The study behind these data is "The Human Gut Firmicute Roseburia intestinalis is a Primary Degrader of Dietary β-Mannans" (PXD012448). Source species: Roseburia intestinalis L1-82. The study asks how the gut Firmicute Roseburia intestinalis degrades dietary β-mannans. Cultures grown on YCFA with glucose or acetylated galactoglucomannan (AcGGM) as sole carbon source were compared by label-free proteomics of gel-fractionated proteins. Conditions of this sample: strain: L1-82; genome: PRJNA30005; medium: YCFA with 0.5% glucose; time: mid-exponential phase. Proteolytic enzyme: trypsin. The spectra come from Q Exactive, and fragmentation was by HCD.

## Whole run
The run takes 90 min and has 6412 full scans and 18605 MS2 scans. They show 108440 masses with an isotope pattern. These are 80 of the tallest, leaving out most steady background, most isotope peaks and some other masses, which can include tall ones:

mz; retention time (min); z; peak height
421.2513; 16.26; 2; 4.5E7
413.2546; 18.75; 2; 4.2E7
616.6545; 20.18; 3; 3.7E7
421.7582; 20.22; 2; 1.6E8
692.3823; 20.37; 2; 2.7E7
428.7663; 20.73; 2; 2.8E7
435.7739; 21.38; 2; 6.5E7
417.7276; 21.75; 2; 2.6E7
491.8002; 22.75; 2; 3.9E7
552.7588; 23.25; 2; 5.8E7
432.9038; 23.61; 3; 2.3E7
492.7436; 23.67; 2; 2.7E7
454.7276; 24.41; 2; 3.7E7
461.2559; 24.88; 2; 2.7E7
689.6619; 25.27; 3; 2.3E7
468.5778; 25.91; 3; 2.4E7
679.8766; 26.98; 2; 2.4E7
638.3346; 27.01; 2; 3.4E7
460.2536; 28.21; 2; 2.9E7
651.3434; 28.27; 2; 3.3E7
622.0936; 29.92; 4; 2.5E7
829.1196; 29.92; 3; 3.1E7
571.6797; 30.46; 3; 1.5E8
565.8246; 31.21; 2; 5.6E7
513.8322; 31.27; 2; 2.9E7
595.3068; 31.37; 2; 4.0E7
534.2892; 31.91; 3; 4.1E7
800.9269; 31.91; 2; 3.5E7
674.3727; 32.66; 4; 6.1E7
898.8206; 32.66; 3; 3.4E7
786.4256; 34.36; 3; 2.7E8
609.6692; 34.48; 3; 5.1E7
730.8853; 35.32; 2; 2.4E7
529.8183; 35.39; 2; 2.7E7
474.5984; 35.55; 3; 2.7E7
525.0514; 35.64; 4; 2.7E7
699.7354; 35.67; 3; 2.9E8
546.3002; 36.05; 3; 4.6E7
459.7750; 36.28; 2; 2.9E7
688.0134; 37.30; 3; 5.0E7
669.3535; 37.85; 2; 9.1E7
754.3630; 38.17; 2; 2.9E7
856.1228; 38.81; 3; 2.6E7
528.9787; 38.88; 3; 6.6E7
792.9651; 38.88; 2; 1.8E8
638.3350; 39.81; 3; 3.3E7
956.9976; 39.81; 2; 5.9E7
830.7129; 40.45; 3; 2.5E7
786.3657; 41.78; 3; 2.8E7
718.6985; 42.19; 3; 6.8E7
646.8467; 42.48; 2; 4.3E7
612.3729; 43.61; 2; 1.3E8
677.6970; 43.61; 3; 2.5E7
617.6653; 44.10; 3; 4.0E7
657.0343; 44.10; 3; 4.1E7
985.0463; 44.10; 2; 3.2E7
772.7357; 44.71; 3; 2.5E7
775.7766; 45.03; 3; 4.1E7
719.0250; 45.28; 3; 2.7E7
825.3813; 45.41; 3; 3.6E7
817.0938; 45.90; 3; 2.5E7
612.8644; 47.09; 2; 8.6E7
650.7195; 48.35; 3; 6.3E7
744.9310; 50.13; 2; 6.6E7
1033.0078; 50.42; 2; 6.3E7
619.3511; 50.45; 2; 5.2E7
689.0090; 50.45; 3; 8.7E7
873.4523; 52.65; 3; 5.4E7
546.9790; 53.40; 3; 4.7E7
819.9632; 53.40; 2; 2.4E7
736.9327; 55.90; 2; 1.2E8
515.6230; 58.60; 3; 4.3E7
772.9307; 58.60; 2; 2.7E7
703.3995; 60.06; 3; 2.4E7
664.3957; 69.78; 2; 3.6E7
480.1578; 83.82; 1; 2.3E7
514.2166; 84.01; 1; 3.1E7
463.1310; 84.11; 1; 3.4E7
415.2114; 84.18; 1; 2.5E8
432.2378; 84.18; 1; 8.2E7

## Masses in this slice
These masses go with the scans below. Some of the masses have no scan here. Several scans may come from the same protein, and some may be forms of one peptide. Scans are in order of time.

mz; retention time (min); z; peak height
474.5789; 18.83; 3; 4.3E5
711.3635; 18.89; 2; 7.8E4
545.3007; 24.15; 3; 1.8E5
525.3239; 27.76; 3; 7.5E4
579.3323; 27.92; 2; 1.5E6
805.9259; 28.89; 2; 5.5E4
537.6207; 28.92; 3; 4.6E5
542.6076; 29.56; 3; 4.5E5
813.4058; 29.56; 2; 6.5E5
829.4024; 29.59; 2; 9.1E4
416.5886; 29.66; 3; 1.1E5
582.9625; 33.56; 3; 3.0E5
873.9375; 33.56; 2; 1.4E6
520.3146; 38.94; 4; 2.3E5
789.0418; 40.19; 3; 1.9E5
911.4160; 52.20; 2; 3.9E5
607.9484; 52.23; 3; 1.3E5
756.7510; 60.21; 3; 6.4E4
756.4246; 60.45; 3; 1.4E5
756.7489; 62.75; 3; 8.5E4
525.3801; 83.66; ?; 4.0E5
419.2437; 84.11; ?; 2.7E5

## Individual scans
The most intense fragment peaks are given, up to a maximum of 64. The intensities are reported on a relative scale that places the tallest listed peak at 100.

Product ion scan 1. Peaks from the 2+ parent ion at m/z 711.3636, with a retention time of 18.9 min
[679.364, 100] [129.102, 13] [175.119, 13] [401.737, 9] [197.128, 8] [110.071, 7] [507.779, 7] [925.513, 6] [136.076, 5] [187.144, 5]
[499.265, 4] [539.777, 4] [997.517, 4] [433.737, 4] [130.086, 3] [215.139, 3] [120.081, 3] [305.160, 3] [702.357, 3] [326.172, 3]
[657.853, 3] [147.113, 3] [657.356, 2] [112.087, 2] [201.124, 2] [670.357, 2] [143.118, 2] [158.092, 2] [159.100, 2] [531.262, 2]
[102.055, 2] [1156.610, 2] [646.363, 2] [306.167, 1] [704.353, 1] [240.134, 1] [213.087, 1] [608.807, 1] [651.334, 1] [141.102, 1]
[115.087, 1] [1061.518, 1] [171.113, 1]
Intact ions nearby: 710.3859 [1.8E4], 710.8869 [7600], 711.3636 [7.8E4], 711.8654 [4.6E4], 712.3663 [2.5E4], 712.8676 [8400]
Identified fragments: 175.119 -> y1; 433.737 -> y6^2; 539.777 -> y8^2; 215.139 -> b2; 158.092 -> y1-NH3; 305.160 -> y2-NH3; 646.363 -> y5-CH4SO; 401.737 -> y6-CH4SO^2; 1061.518 -> y8-NH3; 507.779 -> y8-CH4SO^2; 531.262 -> y8-NH3^2; 197.128 -> b2-H2O; 326.172 -> b3-H2O; 187.144 -> a2; 679.364 -> precursor-CH4SO^2; 702.357 -> precursor-H2O^2; 102.055 -> imm. E; 112.087 -> imm. R-NH3; 120.081 -> imm. F
ID: ITEPDRQIM[Oxidation]FR (very likely)
Protein: Glutamate dehydrogenase (gdh, C7G5J4)

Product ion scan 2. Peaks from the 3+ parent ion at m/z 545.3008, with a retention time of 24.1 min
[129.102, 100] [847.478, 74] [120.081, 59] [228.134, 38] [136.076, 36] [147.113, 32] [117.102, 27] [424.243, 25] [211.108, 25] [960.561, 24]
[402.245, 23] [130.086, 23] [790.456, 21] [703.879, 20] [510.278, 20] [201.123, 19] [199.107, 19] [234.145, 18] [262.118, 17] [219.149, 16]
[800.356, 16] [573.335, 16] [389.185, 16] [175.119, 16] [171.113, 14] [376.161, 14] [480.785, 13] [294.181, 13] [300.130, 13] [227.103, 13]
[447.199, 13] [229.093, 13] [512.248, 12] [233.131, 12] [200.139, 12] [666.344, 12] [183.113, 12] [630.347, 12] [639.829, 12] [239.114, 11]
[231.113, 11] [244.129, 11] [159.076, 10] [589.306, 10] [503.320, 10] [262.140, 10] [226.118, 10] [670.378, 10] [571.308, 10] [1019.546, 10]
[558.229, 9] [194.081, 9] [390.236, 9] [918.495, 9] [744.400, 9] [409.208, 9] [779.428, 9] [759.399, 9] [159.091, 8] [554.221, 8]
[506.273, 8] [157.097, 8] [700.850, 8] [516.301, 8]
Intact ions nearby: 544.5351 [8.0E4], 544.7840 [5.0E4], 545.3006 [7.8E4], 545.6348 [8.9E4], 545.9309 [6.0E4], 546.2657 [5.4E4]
Identified fragments: 175.119 -> y1; 402.245 -> y4; 790.456 -> y7; 847.478 -> y8; 424.243 -> y8^2; 960.561 -> y9; 480.785 -> y9^2; 516.301 -> y10^2; 630.347 -> y12^2; 703.879 -> y13^2; 228.134 -> b2; 759.399 -> y14-NH3^2; 211.108 -> b2-NH3; 200.139 -> a2; 300.130 -> int NNA; 376.161 -> int FNN; 447.199 -> int FNNA; 120.081 -> imm. F; 136.076 -> imm. Y
ID: VQFNNAIGPYKGGLR (near certain)
Protein: Glutamate dehydrogenase (gdh, C7G5J4)

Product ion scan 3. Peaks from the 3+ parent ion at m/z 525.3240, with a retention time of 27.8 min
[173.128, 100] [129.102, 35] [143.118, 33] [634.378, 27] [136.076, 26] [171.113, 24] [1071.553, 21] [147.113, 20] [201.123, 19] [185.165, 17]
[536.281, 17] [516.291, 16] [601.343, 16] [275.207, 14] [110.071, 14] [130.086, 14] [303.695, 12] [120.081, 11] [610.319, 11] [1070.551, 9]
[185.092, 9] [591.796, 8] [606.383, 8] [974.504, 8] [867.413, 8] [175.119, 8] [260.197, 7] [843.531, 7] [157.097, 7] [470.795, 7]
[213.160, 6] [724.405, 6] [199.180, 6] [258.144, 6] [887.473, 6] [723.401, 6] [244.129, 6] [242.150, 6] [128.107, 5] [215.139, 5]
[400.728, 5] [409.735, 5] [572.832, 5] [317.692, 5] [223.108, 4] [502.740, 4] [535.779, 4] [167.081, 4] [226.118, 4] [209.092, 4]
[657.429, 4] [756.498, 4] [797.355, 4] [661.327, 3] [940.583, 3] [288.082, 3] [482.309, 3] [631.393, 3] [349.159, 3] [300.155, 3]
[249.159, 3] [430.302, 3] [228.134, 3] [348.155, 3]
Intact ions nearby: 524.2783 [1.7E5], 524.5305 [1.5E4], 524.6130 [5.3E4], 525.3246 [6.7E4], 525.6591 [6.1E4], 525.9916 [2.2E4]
Identified fragments: 147.113 -> y1; 260.197 -> y2; 430.302 -> y4; 657.429 -> y6; 756.498 -> y7; 843.531 -> y8; 940.583 -> y9; 470.795 -> y9^2; 228.134 -> b3; 634.378 -> b6; 317.692 -> b6^2; 409.735 -> b8^2; 516.291 -> b10^2; 572.832 -> b11^2; 601.343 -> b12^2; 129.102 -> y1-H2O; 130.086 -> y1-NH3; 400.728 -> b8-H2O^2; 606.383 -> a6; 110.071 -> imm. H
ID: GGLRLHPSVNLGIIK (near certain)
Protein: Glutamate dehydrogenase (gdh, C7G5J4)
Another precursor seems to contribute: SLGLEPSYLGYDKK (3+, m/z 523.95): 201.123 -> b2; 258.144 -> b3; 275.207 -> y2; 610.319 -> y5; 723.401 -> y6; 1070.551 -> y9

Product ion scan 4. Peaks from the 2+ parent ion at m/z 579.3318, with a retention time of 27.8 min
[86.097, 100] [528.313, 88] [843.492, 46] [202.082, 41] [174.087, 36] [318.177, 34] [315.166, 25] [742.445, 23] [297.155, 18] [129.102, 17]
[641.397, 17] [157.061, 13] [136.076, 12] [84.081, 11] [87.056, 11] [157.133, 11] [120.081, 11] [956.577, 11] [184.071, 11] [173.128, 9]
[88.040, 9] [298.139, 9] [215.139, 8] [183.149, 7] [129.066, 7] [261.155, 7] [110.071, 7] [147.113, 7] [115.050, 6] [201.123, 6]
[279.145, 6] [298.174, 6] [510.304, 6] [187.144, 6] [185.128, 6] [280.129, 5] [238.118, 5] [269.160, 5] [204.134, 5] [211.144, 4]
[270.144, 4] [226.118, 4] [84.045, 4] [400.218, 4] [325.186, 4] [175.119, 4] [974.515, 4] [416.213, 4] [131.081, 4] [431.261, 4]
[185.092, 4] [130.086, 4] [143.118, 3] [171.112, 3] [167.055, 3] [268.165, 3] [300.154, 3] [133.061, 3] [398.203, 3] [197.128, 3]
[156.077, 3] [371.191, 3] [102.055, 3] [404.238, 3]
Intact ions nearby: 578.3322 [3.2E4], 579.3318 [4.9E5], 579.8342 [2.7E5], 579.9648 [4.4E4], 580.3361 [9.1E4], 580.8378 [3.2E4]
Identified fragments: 147.113 -> y1; 204.134 -> y2; 261.155 -> y3; 318.177 -> y4; 431.261 -> y5; 528.313 -> y6; 641.397 -> y7; 742.445 -> y8; 843.492 -> y9; 956.577 -> y10; 202.082 -> b2; 315.166 -> b3; 416.213 -> b4; 129.102 -> y1-H2O; 130.086 -> y1-NH3; 184.071 -> b2-H2O; 297.155 -> b3-H2O; 298.139 -> b3-NH3; 398.203 -> b4-H2O; 87.056 -> a1; 174.087 -> a2; 115.050 -> int GG; 143.118 -> int IG-CO; 171.112 -> int IG; 173.128 -> int SL-CO; 183.149 -> int LP-CO; 187.144 -> int LT-CO; 197.128 -> int LT-H2O; 201.123 -> int SL; 211.144 -> int LP; 215.139 -> int LT; 268.165 -> int PIG; 325.186 -> int PIGG; 84.081 -> imm. K-NH3; 86.097 -> imm. L/I
ID: NSLTTLPIGGGK (near certain)
Protein: Glutamate dehydrogenase (gdh, C7G5J4)

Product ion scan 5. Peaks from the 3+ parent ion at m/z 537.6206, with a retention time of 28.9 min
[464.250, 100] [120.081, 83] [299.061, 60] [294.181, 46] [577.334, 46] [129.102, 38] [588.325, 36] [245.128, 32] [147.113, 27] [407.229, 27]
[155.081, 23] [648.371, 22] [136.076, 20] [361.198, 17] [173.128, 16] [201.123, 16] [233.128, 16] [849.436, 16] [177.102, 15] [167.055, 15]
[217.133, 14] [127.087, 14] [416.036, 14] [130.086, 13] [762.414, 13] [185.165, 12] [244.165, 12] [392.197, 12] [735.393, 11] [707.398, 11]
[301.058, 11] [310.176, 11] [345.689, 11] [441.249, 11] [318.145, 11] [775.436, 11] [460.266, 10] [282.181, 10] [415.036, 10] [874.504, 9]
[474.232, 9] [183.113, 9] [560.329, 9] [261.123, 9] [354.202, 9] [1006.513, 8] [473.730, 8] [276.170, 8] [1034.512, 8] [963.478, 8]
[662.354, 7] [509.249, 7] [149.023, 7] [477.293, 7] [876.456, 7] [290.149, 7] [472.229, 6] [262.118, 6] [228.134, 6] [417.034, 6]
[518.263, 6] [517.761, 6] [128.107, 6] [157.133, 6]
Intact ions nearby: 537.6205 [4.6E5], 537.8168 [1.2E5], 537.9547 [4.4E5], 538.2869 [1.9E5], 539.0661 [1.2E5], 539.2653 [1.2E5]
Identified fragments: 147.113 -> y1; 310.176 -> y2; 407.229 -> y3; 464.250 -> y4; 577.334 -> y5; 648.371 -> y6; 762.414 -> y7; 876.456 -> y8; 361.198 -> b3; 460.266 -> b4; 588.325 -> b5; 735.393 -> b6; 849.436 -> b7; 963.478 -> b8; 1034.512 -> b9; 517.761 -> b9^2; 129.102 -> y1-H2O; 130.086 -> y1-NH3; 473.730 -> b8-NH3^2; 509.249 -> b9-NH3^2; 177.102 -> a2; 560.329 -> a5; 707.398 -> a6; 127.087 -> int GP-CO; 155.081 -> int GP; 228.134 -> int VQ; 233.128 -> int PY-CO; 261.123 -> int PY; 262.118 -> int FN; 318.145 -> int GPY; 120.081 -> imm. F; 136.076 -> imm. Y; 474.232 -> b8-NH3^2 isotope; 518.263 -> b9^2 isotope
ID: GFRVQFNNAIGPYK (near certain)
Protein: Glutamate dehydrogenase (gdh, C7G5J4)

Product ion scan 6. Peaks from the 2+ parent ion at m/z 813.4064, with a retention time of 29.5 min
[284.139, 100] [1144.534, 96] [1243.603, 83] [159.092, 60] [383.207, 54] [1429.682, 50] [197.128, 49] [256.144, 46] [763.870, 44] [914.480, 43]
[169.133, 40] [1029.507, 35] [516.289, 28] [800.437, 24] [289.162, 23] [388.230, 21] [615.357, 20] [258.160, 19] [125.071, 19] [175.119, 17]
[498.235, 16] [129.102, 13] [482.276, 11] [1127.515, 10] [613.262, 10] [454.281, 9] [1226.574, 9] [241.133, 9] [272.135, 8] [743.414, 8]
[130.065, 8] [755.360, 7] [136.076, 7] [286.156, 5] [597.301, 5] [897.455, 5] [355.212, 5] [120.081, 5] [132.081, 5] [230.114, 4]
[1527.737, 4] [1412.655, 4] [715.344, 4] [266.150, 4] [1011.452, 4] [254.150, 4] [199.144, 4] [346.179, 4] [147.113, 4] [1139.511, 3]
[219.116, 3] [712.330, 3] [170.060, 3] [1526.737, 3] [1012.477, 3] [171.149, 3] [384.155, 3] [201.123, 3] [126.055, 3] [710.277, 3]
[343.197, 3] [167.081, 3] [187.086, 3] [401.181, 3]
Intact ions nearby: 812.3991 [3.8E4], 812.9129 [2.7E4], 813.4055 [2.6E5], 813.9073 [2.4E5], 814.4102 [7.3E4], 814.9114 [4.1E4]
Identified fragments: 175.119 -> y1; 289.162 -> y2; 388.230 -> y3; 516.289 -> y4; 615.357 -> y5; 743.414 -> y6; 800.437 -> y7; 914.480 -> y8; 1029.507 -> y9; 1144.534 -> y10; 1243.603 -> y11; 1429.682 -> y12; 715.344 -> y12^2; 1526.737 -> y13; 763.870 -> y13^2; 197.128 -> b2; 383.207 -> b3; 482.276 -> b4; 597.301 -> b5; 712.330 -> b6; 1011.452 -> b9; 272.135 -> y2-NH3; 897.455 -> y8-NH3; 1012.477 -> y9-NH3; 1127.515 -> y10-NH3; 1226.574 -> y11-NH3; 1412.655 -> y12-NH3; 755.360 -> y13-NH3^2; 169.133 -> a2; 355.212 -> a3; 454.281 -> a4; 256.144 -> int PW-CO; 258.160 -> int WV-CO; 284.139 -> int PW; 286.156 -> int WV; 401.181 -> int WVD; 498.235 -> int PWVD; 613.262 -> int PWVDD; 159.092 -> imm. W; 1527.737 -> y13 isotope
ID: VPWVDDNGQVQVNR (near certain)
Protein: Glutamate dehydrogenase (gdh, C7G5J4)

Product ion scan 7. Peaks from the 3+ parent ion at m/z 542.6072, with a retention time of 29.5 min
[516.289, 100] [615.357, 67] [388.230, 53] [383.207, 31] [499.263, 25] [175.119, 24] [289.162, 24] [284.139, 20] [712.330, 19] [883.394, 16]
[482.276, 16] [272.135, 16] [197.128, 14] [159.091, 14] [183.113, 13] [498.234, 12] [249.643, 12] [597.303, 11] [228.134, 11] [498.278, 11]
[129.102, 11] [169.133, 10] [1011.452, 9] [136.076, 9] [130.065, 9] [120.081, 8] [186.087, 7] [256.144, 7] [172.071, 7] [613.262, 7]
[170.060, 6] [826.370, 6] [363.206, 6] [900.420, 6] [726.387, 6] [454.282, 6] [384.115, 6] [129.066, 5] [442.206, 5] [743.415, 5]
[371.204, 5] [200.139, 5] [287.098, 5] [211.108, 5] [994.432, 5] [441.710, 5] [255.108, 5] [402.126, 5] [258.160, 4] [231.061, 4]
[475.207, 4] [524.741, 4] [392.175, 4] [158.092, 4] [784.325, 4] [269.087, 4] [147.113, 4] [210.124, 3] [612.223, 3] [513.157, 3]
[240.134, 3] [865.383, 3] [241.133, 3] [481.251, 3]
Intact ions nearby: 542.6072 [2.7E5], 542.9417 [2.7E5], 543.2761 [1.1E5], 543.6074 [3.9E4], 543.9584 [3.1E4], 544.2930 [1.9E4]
Same neutral mass as scan 6, in a different charge state and at about the same time. Recurring here: scan 6's b6, b9, y1, y2, y3, y4, y5 and y6.
Identified fragments: 175.119 -> y1; 289.162 -> y2; 388.230 -> y3; 516.289 -> y4; 615.357 -> y5; 743.415 -> y6; 197.128 -> b2; 383.207 -> b3; 482.276 -> b4; 597.303 -> b5; 712.330 -> b6; 826.370 -> b7; 883.394 -> b8; 1011.452 -> b9; 158.092 -> y1-NH3; 272.135 -> y2-NH3; 371.204 -> y3-NH3; 498.278 -> y4-H2O; 499.263 -> y4-NH3; 726.387 -> y6-NH3; 865.383 -> b8-H2O; 994.432 -> b9-NH3; 169.133 -> a2; 454.282 -> a4; 172.071 -> int NG; 186.087 -> int GQ; 200.139 -> int QV-CO; 228.134 -> int QV; 231.061 -> int DD; 256.144 -> int PW-CO; 284.139 -> int PW; 287.098 -> int DNG; 402.126 -> int DDNG; 498.234 -> int PWVD; 613.262 -> int PWVDD; 159.091 -> imm. W
ID: VPWVDDNGQVQVNR (very likely)
Protein: Glutamate dehydrogenase (gdh, C7G5J4)

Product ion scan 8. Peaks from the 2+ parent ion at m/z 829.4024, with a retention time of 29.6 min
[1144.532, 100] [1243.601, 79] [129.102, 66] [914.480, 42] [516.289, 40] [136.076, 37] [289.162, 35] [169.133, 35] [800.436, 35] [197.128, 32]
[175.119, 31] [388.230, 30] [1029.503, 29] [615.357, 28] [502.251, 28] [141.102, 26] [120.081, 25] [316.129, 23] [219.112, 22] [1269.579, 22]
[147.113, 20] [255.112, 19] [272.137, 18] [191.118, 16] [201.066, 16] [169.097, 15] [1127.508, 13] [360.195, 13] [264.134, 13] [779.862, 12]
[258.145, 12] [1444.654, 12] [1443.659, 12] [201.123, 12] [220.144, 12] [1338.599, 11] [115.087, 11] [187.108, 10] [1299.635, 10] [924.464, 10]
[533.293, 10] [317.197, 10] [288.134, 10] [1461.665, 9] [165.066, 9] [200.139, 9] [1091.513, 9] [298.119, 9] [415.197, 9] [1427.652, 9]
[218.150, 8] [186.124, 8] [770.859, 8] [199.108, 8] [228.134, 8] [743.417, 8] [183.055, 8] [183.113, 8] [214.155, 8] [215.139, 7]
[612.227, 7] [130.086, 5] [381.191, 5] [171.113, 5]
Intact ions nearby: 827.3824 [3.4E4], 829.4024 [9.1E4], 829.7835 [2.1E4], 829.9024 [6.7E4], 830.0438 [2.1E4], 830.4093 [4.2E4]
Against scan 7, this peptide measures about 31.99 Da heavier. The peaks in common include that scan's b2, y1, y2, y3, y4, y5 and y6. Shifted by that mass: that scan's b3 to 415.197.
Identified fragments: 175.119 -> y1; 289.162 -> y2; 388.230 -> y3; 516.289 -> y4; 615.357 -> y5; 743.417 -> y6; 800.436 -> y7; 914.480 -> y8; 1029.503 -> y9; 1144.532 -> y10; 1243.601 -> y11; 1461.665 -> y12; 779.862 -> y13^2; 197.128 -> b2; 415.197 -> b3; 272.137 -> y2-NH3; 1127.508 -> y10-NH3; 1443.659 -> y12-H2O; 1444.654 -> y12-NH3; 770.859 -> y13-H2O^2; 169.133 -> a2; 200.139 -> int QV-CO; 228.134 -> int QV; 288.134 -> int PW[Dioxidation]-CO; 316.129 -> int PW[Dioxidation]
ID: VPW[Dioxidation]VDDNGQVQVNR (very likely)
Protein: Glutamate dehydrogenase (gdh, C7G5J4)

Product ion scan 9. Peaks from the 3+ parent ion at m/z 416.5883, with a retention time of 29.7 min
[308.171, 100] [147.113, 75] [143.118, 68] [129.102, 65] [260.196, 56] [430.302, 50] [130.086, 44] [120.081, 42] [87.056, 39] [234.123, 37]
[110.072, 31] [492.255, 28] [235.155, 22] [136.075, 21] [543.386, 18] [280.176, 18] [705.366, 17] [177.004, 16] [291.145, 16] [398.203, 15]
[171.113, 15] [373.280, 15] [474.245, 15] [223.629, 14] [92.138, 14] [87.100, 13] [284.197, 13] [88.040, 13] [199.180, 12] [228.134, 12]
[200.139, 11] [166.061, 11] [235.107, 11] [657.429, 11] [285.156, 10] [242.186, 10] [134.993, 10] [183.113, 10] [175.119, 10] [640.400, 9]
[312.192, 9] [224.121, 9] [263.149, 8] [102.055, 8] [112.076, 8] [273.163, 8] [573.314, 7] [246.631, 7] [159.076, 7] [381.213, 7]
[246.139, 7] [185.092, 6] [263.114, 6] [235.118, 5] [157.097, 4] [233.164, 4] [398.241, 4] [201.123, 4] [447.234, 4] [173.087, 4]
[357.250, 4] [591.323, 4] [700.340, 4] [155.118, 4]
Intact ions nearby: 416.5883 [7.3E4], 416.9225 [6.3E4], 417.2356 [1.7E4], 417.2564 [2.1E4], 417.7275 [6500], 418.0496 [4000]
Relative to scan 3, the neutral mass is about 326.21 Da lighter. The peaks in common include scan 3's y1, y2, y4 and y6. Shifted by that mass, divided by the ion's charge: scan 3's b6 to 308.171 (b2 here), b8^2 to 246.631 (b4^2 here).
Identified fragments: 147.113 -> y1; 260.196 -> y2; 373.280 -> y3; 430.302 -> y4; 543.386 -> y5; 657.429 -> y6; 171.113 -> b1; 308.171 -> b2; 492.255 -> b4; 246.631 -> b4^2; 591.323 -> b5; 705.366 -> b6; 129.102 -> y1-H2O; 130.086 -> y1-NH3; 242.186 -> y2-H2O; 640.400 -> y6-NH3; 474.245 -> b4-H2O; 573.314 -> b5-H2O; 143.118 -> a1; 280.176 -> a2; 157.097 -> int PS-CO; 185.092 -> int PS; 200.139 -> int NL-CO; 228.134 -> int NL; 235.118 -> int HP; 284.197 -> int LGI; 285.156 -> int NLG; 398.203 -> int PSVN; 398.241 -> int NLGI; 87.056 -> imm. N; 110.072 -> imm. H
ID: [Carbamidomethyl]-LHPSVNLGIIK (very likely)
Protein: Glutamate dehydrogenase (gdh, C7G5J4)

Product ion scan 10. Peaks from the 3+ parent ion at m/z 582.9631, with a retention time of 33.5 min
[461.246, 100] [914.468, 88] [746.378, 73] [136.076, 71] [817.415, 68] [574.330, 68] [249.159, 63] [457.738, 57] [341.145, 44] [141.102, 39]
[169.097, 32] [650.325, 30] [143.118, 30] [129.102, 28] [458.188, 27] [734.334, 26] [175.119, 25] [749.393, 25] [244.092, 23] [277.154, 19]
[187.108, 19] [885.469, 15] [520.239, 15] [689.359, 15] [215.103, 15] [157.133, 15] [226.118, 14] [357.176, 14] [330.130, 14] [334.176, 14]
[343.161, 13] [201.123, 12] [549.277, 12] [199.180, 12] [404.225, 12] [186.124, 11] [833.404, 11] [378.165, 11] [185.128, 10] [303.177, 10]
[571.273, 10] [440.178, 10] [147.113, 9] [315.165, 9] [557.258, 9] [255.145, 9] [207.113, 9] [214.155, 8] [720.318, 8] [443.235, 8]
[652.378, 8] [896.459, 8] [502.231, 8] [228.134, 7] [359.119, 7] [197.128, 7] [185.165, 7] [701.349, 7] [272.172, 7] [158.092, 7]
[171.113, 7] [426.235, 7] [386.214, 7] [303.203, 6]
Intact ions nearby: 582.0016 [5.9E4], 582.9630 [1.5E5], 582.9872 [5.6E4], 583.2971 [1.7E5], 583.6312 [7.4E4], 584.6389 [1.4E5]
Identified fragments: 175.119 -> y1; 303.177 -> y3; 404.225 -> y4; 461.246 -> y5; 574.330 -> y6; 689.359 -> y7; 746.378 -> y8; 817.415 -> y9; 914.468 -> y10; 457.738 -> y10^2; 277.154 -> b2; 334.176 -> b3; 520.239 -> b5; 734.334 -> b7; 833.404 -> b8; 158.092 -> y1-NH3; 386.214 -> y4-H2O; 443.235 -> y5-H2O; 896.459 -> y10-H2O; 502.231 -> b5-H2O; 249.159 -> a2; 141.102 -> int PA-CO; 143.118 -> int IG-CO; 169.097 -> int PA; 171.113 -> int IG; 187.108 -> int DV-CO; 197.128 -> int VP; 215.103 -> int DV; 226.118 -> int PAG; 244.092 -> int GAD; 330.130 -> int DVD; 341.145 -> int PAGD; 343.161 -> int GADV; 357.176 -> int IGAD; 136.076 -> imm. Y
ID: YIGADVDVPAGDIGTGAR (near certain)
Protein: Glutamate dehydrogenase (gdh, C7G5J4)

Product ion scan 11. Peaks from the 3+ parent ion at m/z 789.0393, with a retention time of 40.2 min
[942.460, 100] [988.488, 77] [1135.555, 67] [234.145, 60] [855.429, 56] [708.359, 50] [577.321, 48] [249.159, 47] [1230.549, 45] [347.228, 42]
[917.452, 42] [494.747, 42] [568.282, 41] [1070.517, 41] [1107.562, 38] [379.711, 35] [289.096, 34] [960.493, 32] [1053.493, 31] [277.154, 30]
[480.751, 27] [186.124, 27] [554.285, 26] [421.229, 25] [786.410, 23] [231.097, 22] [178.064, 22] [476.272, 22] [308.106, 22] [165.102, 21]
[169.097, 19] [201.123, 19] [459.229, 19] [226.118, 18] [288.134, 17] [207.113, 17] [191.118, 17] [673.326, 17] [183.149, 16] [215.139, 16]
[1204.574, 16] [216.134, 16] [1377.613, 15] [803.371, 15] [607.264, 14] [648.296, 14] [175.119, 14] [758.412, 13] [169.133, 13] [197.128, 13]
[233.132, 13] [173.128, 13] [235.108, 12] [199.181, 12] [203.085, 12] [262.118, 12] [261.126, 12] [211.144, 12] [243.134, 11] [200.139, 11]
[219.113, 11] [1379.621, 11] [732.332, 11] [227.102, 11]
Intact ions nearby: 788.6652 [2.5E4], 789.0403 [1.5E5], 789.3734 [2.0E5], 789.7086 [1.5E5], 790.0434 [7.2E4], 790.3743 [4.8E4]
Identified fragments: 234.145 -> y2; 347.228 -> y3; 476.272 -> y4; 577.321 -> y5; 708.359 -> y6; 855.429 -> y7; 942.460 -> y8; 1070.517 -> y9; 1230.549 -> y10; 1377.613 -> y11; 186.124 -> b2; 673.326 -> b6; 786.410 -> b7; 917.452 -> b8; 459.229 -> b8^2; 988.488 -> b9; 494.747 -> b9^2; 1135.555 -> b10; 568.282 -> b10^2; 648.296 -> b11^2; 216.134 -> y2-H2O; 1053.493 -> y9-NH3; 607.264 -> y10-NH3^2; 169.097 -> b2-NH3; 758.412 -> a7; 960.493 -> a9; 1107.562 -> a10; 173.128 -> int LS-CO; 191.118 -> int AF-CO; 201.123 -> int LS; 203.085 -> int MA; 207.113 -> int SF-CO; 215.139 -> int EI-CO; 219.113 -> int AF; 231.097 -> int TE; 235.108 -> int SF; 243.134 -> int EI; 289.096 -> int C[Carbamidomethyl]Q; 308.106 -> int FC[Carbamidomethyl]
ID: GKSDREIMAFC[Carbamidomethyl]QSFMTELSK (near certain)
Protein: Glutamate dehydrogenase (gdh, C7G5J4)

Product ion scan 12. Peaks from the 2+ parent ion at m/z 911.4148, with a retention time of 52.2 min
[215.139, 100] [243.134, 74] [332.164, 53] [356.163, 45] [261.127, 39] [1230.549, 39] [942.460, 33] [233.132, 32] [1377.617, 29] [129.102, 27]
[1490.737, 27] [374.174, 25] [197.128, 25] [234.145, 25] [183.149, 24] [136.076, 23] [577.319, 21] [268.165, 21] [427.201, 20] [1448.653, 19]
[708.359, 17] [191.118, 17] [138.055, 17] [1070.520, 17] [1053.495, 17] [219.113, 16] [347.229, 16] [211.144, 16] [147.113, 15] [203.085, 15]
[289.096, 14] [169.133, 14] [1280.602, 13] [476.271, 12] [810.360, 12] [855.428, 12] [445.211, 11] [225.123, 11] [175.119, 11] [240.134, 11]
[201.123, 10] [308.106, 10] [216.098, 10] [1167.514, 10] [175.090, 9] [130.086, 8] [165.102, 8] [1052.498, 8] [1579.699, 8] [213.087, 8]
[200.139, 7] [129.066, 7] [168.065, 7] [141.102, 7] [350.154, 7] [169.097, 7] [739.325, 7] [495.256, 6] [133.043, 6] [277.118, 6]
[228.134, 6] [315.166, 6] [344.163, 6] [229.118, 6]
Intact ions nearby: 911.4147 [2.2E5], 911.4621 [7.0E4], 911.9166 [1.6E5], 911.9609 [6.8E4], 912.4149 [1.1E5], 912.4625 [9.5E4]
Relative to scan 11, this peptide measures about 543.28 Da lighter. The peaks in common include scan 11's y4, y5, y6, y7, y8, y9, y10 and y11. Shifted by that mass: that scan's b7 to 243.134 (b2 here), b8 to 374.174 (b3 here), b9 to 445.211 (b4 here).
Identified fragments: 147.113 -> y1; 234.145 -> y2; 347.229 -> y3; 476.271 -> y4; 577.319 -> y5; 708.359 -> y6; 855.428 -> y7; 942.460 -> y8; 1070.520 -> y9; 1230.549 -> y10; 1377.617 -> y11; 1448.653 -> y12; 1579.699 -> y13; 243.134 -> b2; 374.174 -> b3; 445.211 -> b4; 129.102 -> y1-H2O; 130.086 -> y1-NH3; 1052.498 -> y9-H2O; 1053.495 -> y9-NH3; 225.123 -> b2-H2O; 356.163 -> b3-H2O; 427.201 -> b4-H2O; 215.139 -> a2; 175.090 -> int MA-CO; 191.118 -> int AF-CO; 201.123 -> int LS; 203.085 -> int MA; 216.098 -> int QS; 219.113 -> int AF; 289.096 -> int C[Carbamidomethyl]Q; 308.106 -> int FC[Carbamidomethyl]; 350.154 -> int MAF; 133.043 -> imm. C(cam)
ID: EIMAFC[Carbamidomethyl]QSFMTELSK (near certain)
Protein: Glutamate dehydrogenase (gdh, C7G5J4)

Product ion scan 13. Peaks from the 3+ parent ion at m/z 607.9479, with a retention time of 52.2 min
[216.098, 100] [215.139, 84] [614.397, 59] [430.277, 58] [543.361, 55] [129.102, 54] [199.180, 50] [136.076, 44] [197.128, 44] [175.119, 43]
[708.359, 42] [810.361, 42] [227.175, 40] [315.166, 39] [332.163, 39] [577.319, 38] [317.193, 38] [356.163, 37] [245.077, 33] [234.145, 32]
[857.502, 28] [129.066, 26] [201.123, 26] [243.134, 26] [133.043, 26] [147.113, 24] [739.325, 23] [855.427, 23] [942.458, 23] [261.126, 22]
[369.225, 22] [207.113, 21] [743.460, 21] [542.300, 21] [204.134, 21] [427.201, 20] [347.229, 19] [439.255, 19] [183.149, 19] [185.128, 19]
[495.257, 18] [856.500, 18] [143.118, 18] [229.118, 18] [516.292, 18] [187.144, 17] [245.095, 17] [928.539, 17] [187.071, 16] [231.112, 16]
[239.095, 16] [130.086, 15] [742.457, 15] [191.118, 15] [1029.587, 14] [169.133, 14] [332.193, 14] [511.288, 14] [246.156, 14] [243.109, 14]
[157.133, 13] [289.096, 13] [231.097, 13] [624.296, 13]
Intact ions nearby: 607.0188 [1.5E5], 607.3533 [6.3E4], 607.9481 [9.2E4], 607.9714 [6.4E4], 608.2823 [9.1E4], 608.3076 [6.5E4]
Same neutral mass as scan 12, in a different charge state and at about the same time. The peaks in common include that scan's b2, y1, y2, y3, y5, y6, y7 and y8.
Identified fragments: 147.113 -> y1; 234.145 -> y2; 347.229 -> y3; 577.319 -> y5; 708.359 -> y6; 855.427 -> y7; 942.458 -> y8; 243.134 -> b2; 129.102 -> y1-H2O; 130.086 -> y1-NH3; 356.163 -> b3-H2O; 427.201 -> b4-H2O; 215.139 -> a2; 133.043 -> imm. C(cam)
ID: EIMAFC[Carbamidomethyl]QSFMTELSK (near certain)
Protein: Glutamate dehydrogenase (gdh, C7G5J4)
Another precursor seems to contribute: TNVTLIFTANQALLAAR (3+, m/z 606.35): 175.119 -> y1; 216.098 -> b2; 246.156 -> y2; 315.166 -> b3; 317.193 -> y3; 430.277 -> y4; 543.361 -> y5; 614.397 -> y6; 742.457 -> y7; 856.500 -> y8

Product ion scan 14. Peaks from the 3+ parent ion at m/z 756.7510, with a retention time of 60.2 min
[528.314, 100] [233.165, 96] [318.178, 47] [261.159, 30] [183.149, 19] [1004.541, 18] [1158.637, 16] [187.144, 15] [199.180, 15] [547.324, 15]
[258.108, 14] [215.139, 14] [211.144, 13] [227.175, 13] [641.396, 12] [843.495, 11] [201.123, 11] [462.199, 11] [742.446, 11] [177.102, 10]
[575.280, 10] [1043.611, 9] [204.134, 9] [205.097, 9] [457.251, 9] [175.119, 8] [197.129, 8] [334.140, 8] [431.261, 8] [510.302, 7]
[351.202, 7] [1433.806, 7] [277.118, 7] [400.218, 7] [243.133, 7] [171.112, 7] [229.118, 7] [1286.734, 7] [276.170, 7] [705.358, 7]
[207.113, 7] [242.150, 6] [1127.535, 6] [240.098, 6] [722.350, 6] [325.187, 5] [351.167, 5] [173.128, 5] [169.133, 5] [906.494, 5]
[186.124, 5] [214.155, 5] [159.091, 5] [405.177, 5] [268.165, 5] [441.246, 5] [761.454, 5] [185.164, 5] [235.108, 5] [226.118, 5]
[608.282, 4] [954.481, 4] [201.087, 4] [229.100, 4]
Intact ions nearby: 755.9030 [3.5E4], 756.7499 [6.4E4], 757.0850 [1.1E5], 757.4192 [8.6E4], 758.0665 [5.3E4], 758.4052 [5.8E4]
Compared with scan 4, the neutral mass is about 1110.58 Da heavier. The peaks in common include that scan's y2, y5, y6, y7, y8 and y9.
Identified fragments: 204.134 -> y2; 431.261 -> y5; 528.314 -> y6; 641.396 -> y7; 742.446 -> y8; 843.495 -> y9; 1043.611 -> y11; 1158.637 -> y12; 1286.734 -> y13; 1433.806 -> y14; 261.159 -> b2; 318.178 -> b3; 722.350 -> b6; 1004.541 -> b18^2; 186.124 -> y2-H2O; 233.165 -> a2; 171.112 -> int LG; 173.128 -> int SL-CO; 177.102 -> int GF-CO; 183.149 -> int LP-CO; 187.144 -> int LT-CO; 197.129 -> int LT-H2O; 201.123 -> int SL; 205.097 -> int GF; 211.144 -> int LP; 214.155 -> int QI-CO; 215.139 -> int LT; 240.098 -> int EQ-H2O; 242.150 -> int QI; 258.108 -> int EQ; 268.165 -> int PIG; 276.170 -> int FK; 277.118 -> int FE; 325.187 -> int PIGG; 334.140 -> int GFE; 405.177 -> int FEQ; 462.199 -> int GFEQ
ID: FLGFEQIFKN[Deamidated]SLTTLPIGGGK (near certain)
Protein: Glutamate dehydrogenase (gdh, C7G5J4)

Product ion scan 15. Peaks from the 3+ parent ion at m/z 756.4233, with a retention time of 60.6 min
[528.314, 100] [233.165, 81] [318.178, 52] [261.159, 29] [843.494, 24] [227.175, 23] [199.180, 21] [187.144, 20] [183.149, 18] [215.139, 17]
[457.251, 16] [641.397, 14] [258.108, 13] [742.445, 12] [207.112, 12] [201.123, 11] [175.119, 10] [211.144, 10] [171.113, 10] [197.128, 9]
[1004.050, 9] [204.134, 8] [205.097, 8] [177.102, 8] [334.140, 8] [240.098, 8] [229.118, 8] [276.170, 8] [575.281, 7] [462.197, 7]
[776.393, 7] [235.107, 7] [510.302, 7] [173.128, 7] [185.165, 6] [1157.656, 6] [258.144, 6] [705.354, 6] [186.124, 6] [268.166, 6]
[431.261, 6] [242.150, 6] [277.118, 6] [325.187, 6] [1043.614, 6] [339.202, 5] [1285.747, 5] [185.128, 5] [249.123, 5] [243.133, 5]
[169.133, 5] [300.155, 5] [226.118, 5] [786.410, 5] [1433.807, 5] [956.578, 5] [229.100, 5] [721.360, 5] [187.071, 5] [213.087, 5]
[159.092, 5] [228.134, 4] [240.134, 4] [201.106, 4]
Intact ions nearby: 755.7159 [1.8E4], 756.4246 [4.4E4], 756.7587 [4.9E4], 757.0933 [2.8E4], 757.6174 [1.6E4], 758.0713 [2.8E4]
Against scan 14, the neutral mass is about 0.98 Da lighter. Shared peaks include that scan's b3, y2, y5, y6, y7, y8, y9 and y11. Moved by the same mass, divided by the ion's charge: that scan's b18^2 to 1004.050, y12 to 1157.656, y13 to 1285.747.
Identified fragments: 204.134 -> y2; 431.261 -> y5; 528.314 -> y6; 641.397 -> y7; 742.445 -> y8; 843.494 -> y9; 956.578 -> y10; 1043.614 -> y11; 1157.656 -> y12; 1285.747 -> y13; 261.159 -> b2; 318.178 -> b3; 1004.050 -> b18^2; 186.124 -> y2-H2O; 233.165 -> a2; 171.113 -> int LG; 173.128 -> int SL-CO; 177.102 -> int GF-CO; 183.149 -> int LP-CO; 187.144 -> int LT-CO; 197.128 -> int LT-H2O; 201.123 -> int SL; 205.097 -> int GF; 211.144 -> int LP; 215.139 -> int LT; 228.134 -> int IGG; 240.098 -> int EQ-H2O; 242.150 -> int QI; 249.123 -> int FE-CO; 258.108 -> int EQ; 268.166 -> int PIG; 276.170 -> int FK; 277.118 -> int FE; 325.187 -> int PIGG; 334.140 -> int GFE; 462.197 -> int GFEQ
ID: FLGFEQIFKNSLTTLPIGGGK (near certain)
Protein: Glutamate dehydrogenase (gdh, C7G5J4)

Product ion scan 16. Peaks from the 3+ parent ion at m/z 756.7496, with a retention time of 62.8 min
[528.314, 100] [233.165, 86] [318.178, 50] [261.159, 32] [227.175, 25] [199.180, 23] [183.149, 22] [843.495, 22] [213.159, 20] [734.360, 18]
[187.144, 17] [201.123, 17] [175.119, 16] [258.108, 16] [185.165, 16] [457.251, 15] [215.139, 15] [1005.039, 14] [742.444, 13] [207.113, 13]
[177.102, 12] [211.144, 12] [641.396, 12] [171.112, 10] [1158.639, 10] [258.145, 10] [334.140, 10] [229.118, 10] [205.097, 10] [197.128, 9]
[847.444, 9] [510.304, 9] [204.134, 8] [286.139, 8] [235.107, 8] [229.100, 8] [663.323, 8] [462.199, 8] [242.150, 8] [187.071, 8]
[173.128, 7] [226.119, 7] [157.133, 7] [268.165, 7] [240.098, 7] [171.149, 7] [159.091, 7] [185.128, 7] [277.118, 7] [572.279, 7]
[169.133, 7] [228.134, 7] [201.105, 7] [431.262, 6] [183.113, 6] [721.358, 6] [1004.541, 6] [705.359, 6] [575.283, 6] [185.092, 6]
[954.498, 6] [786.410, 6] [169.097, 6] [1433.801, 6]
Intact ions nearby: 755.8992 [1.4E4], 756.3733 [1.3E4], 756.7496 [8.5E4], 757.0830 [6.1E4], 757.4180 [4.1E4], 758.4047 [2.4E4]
Same precursor as scan 14, but 3 min later. Recurring here: that scan's y2, y5, y6, y7, y8, y9, y12 and y14.
Identified fragments: 204.134 -> y2; 431.262 -> y5; 528.314 -> y6; 641.396 -> y7; 742.444 -> y8; 843.495 -> y9; 1158.639 -> y12; 1433.801 -> y14; 261.159 -> b2; 318.178 -> b3; 1004.541 -> b18^2; 233.165 -> a2; 228.134 -> int IGG; 268.165 -> int PIG; 334.140 -> int GFE; 462.199 -> int GFEQ; 1005.039 -> b18^2 isotope
ID: FLGFEQIFKN[Deamidated]SLTTLPIGGGK (very likely)
Protein: Glutamate dehydrogenase (gdh, C7G5J4)

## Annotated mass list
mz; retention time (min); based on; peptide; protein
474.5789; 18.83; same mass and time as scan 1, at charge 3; ITEPDRQIM[Oxidation]FR; gdh
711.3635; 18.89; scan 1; ITEPDRQIM[Oxidation]FR; gdh
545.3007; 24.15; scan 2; VQFNNAIGPYKGGLR; gdh
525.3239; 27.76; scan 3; GGLRLHPSVNLGIIK; gdh
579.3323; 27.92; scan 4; NSLTTLPIGGGK; gdh
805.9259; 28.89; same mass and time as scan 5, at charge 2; GFRVQFNNAIGPYK; gdh
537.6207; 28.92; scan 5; GFRVQFNNAIGPYK; gdh
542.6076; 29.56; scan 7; VPWVDDNGQVQVNR; gdh
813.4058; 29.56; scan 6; VPWVDDNGQVQVNR; gdh
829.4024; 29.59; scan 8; VPW[Dioxidation]VDDNGQVQVNR; gdh
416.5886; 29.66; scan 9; [Carbamidomethyl]-LHPSVNLGIIK; gdh
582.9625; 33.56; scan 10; YIGADVDVPAGDIGTGAR; gdh
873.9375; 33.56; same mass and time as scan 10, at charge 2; YIGADVDVPAGDIGTGAR; gdh
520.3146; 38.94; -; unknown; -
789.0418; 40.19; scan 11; GKSDREIMAFC[Carbamidomethyl]QSFMTELSK; gdh
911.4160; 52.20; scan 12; EIMAFC[Carbamidomethyl]QSFMTELSK; gdh
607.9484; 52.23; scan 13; EIMAFC[Carbamidomethyl]QSFMTELSK; gdh
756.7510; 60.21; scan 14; FLGFEQIFKN[Deamidated]SLTTLPIGGGK; gdh
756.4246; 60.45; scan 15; FLGFEQIFKNSLTTLPIGGGK; gdh
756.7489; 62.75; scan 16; FLGFEQIFKN[Deamidated]SLTTLPIGGGK; gdh
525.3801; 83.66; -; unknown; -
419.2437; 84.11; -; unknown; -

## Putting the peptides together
- Scans 1, 2, 3, 4, 5, 6, 7, 8, 9, 10, 11, 12, 13, 14, 15 and 16: 11 peptides of Glutamate dehydrogenase (gdh, C7G5J4). These scans cover residues 52-126 and 135-172 of its 452 residues.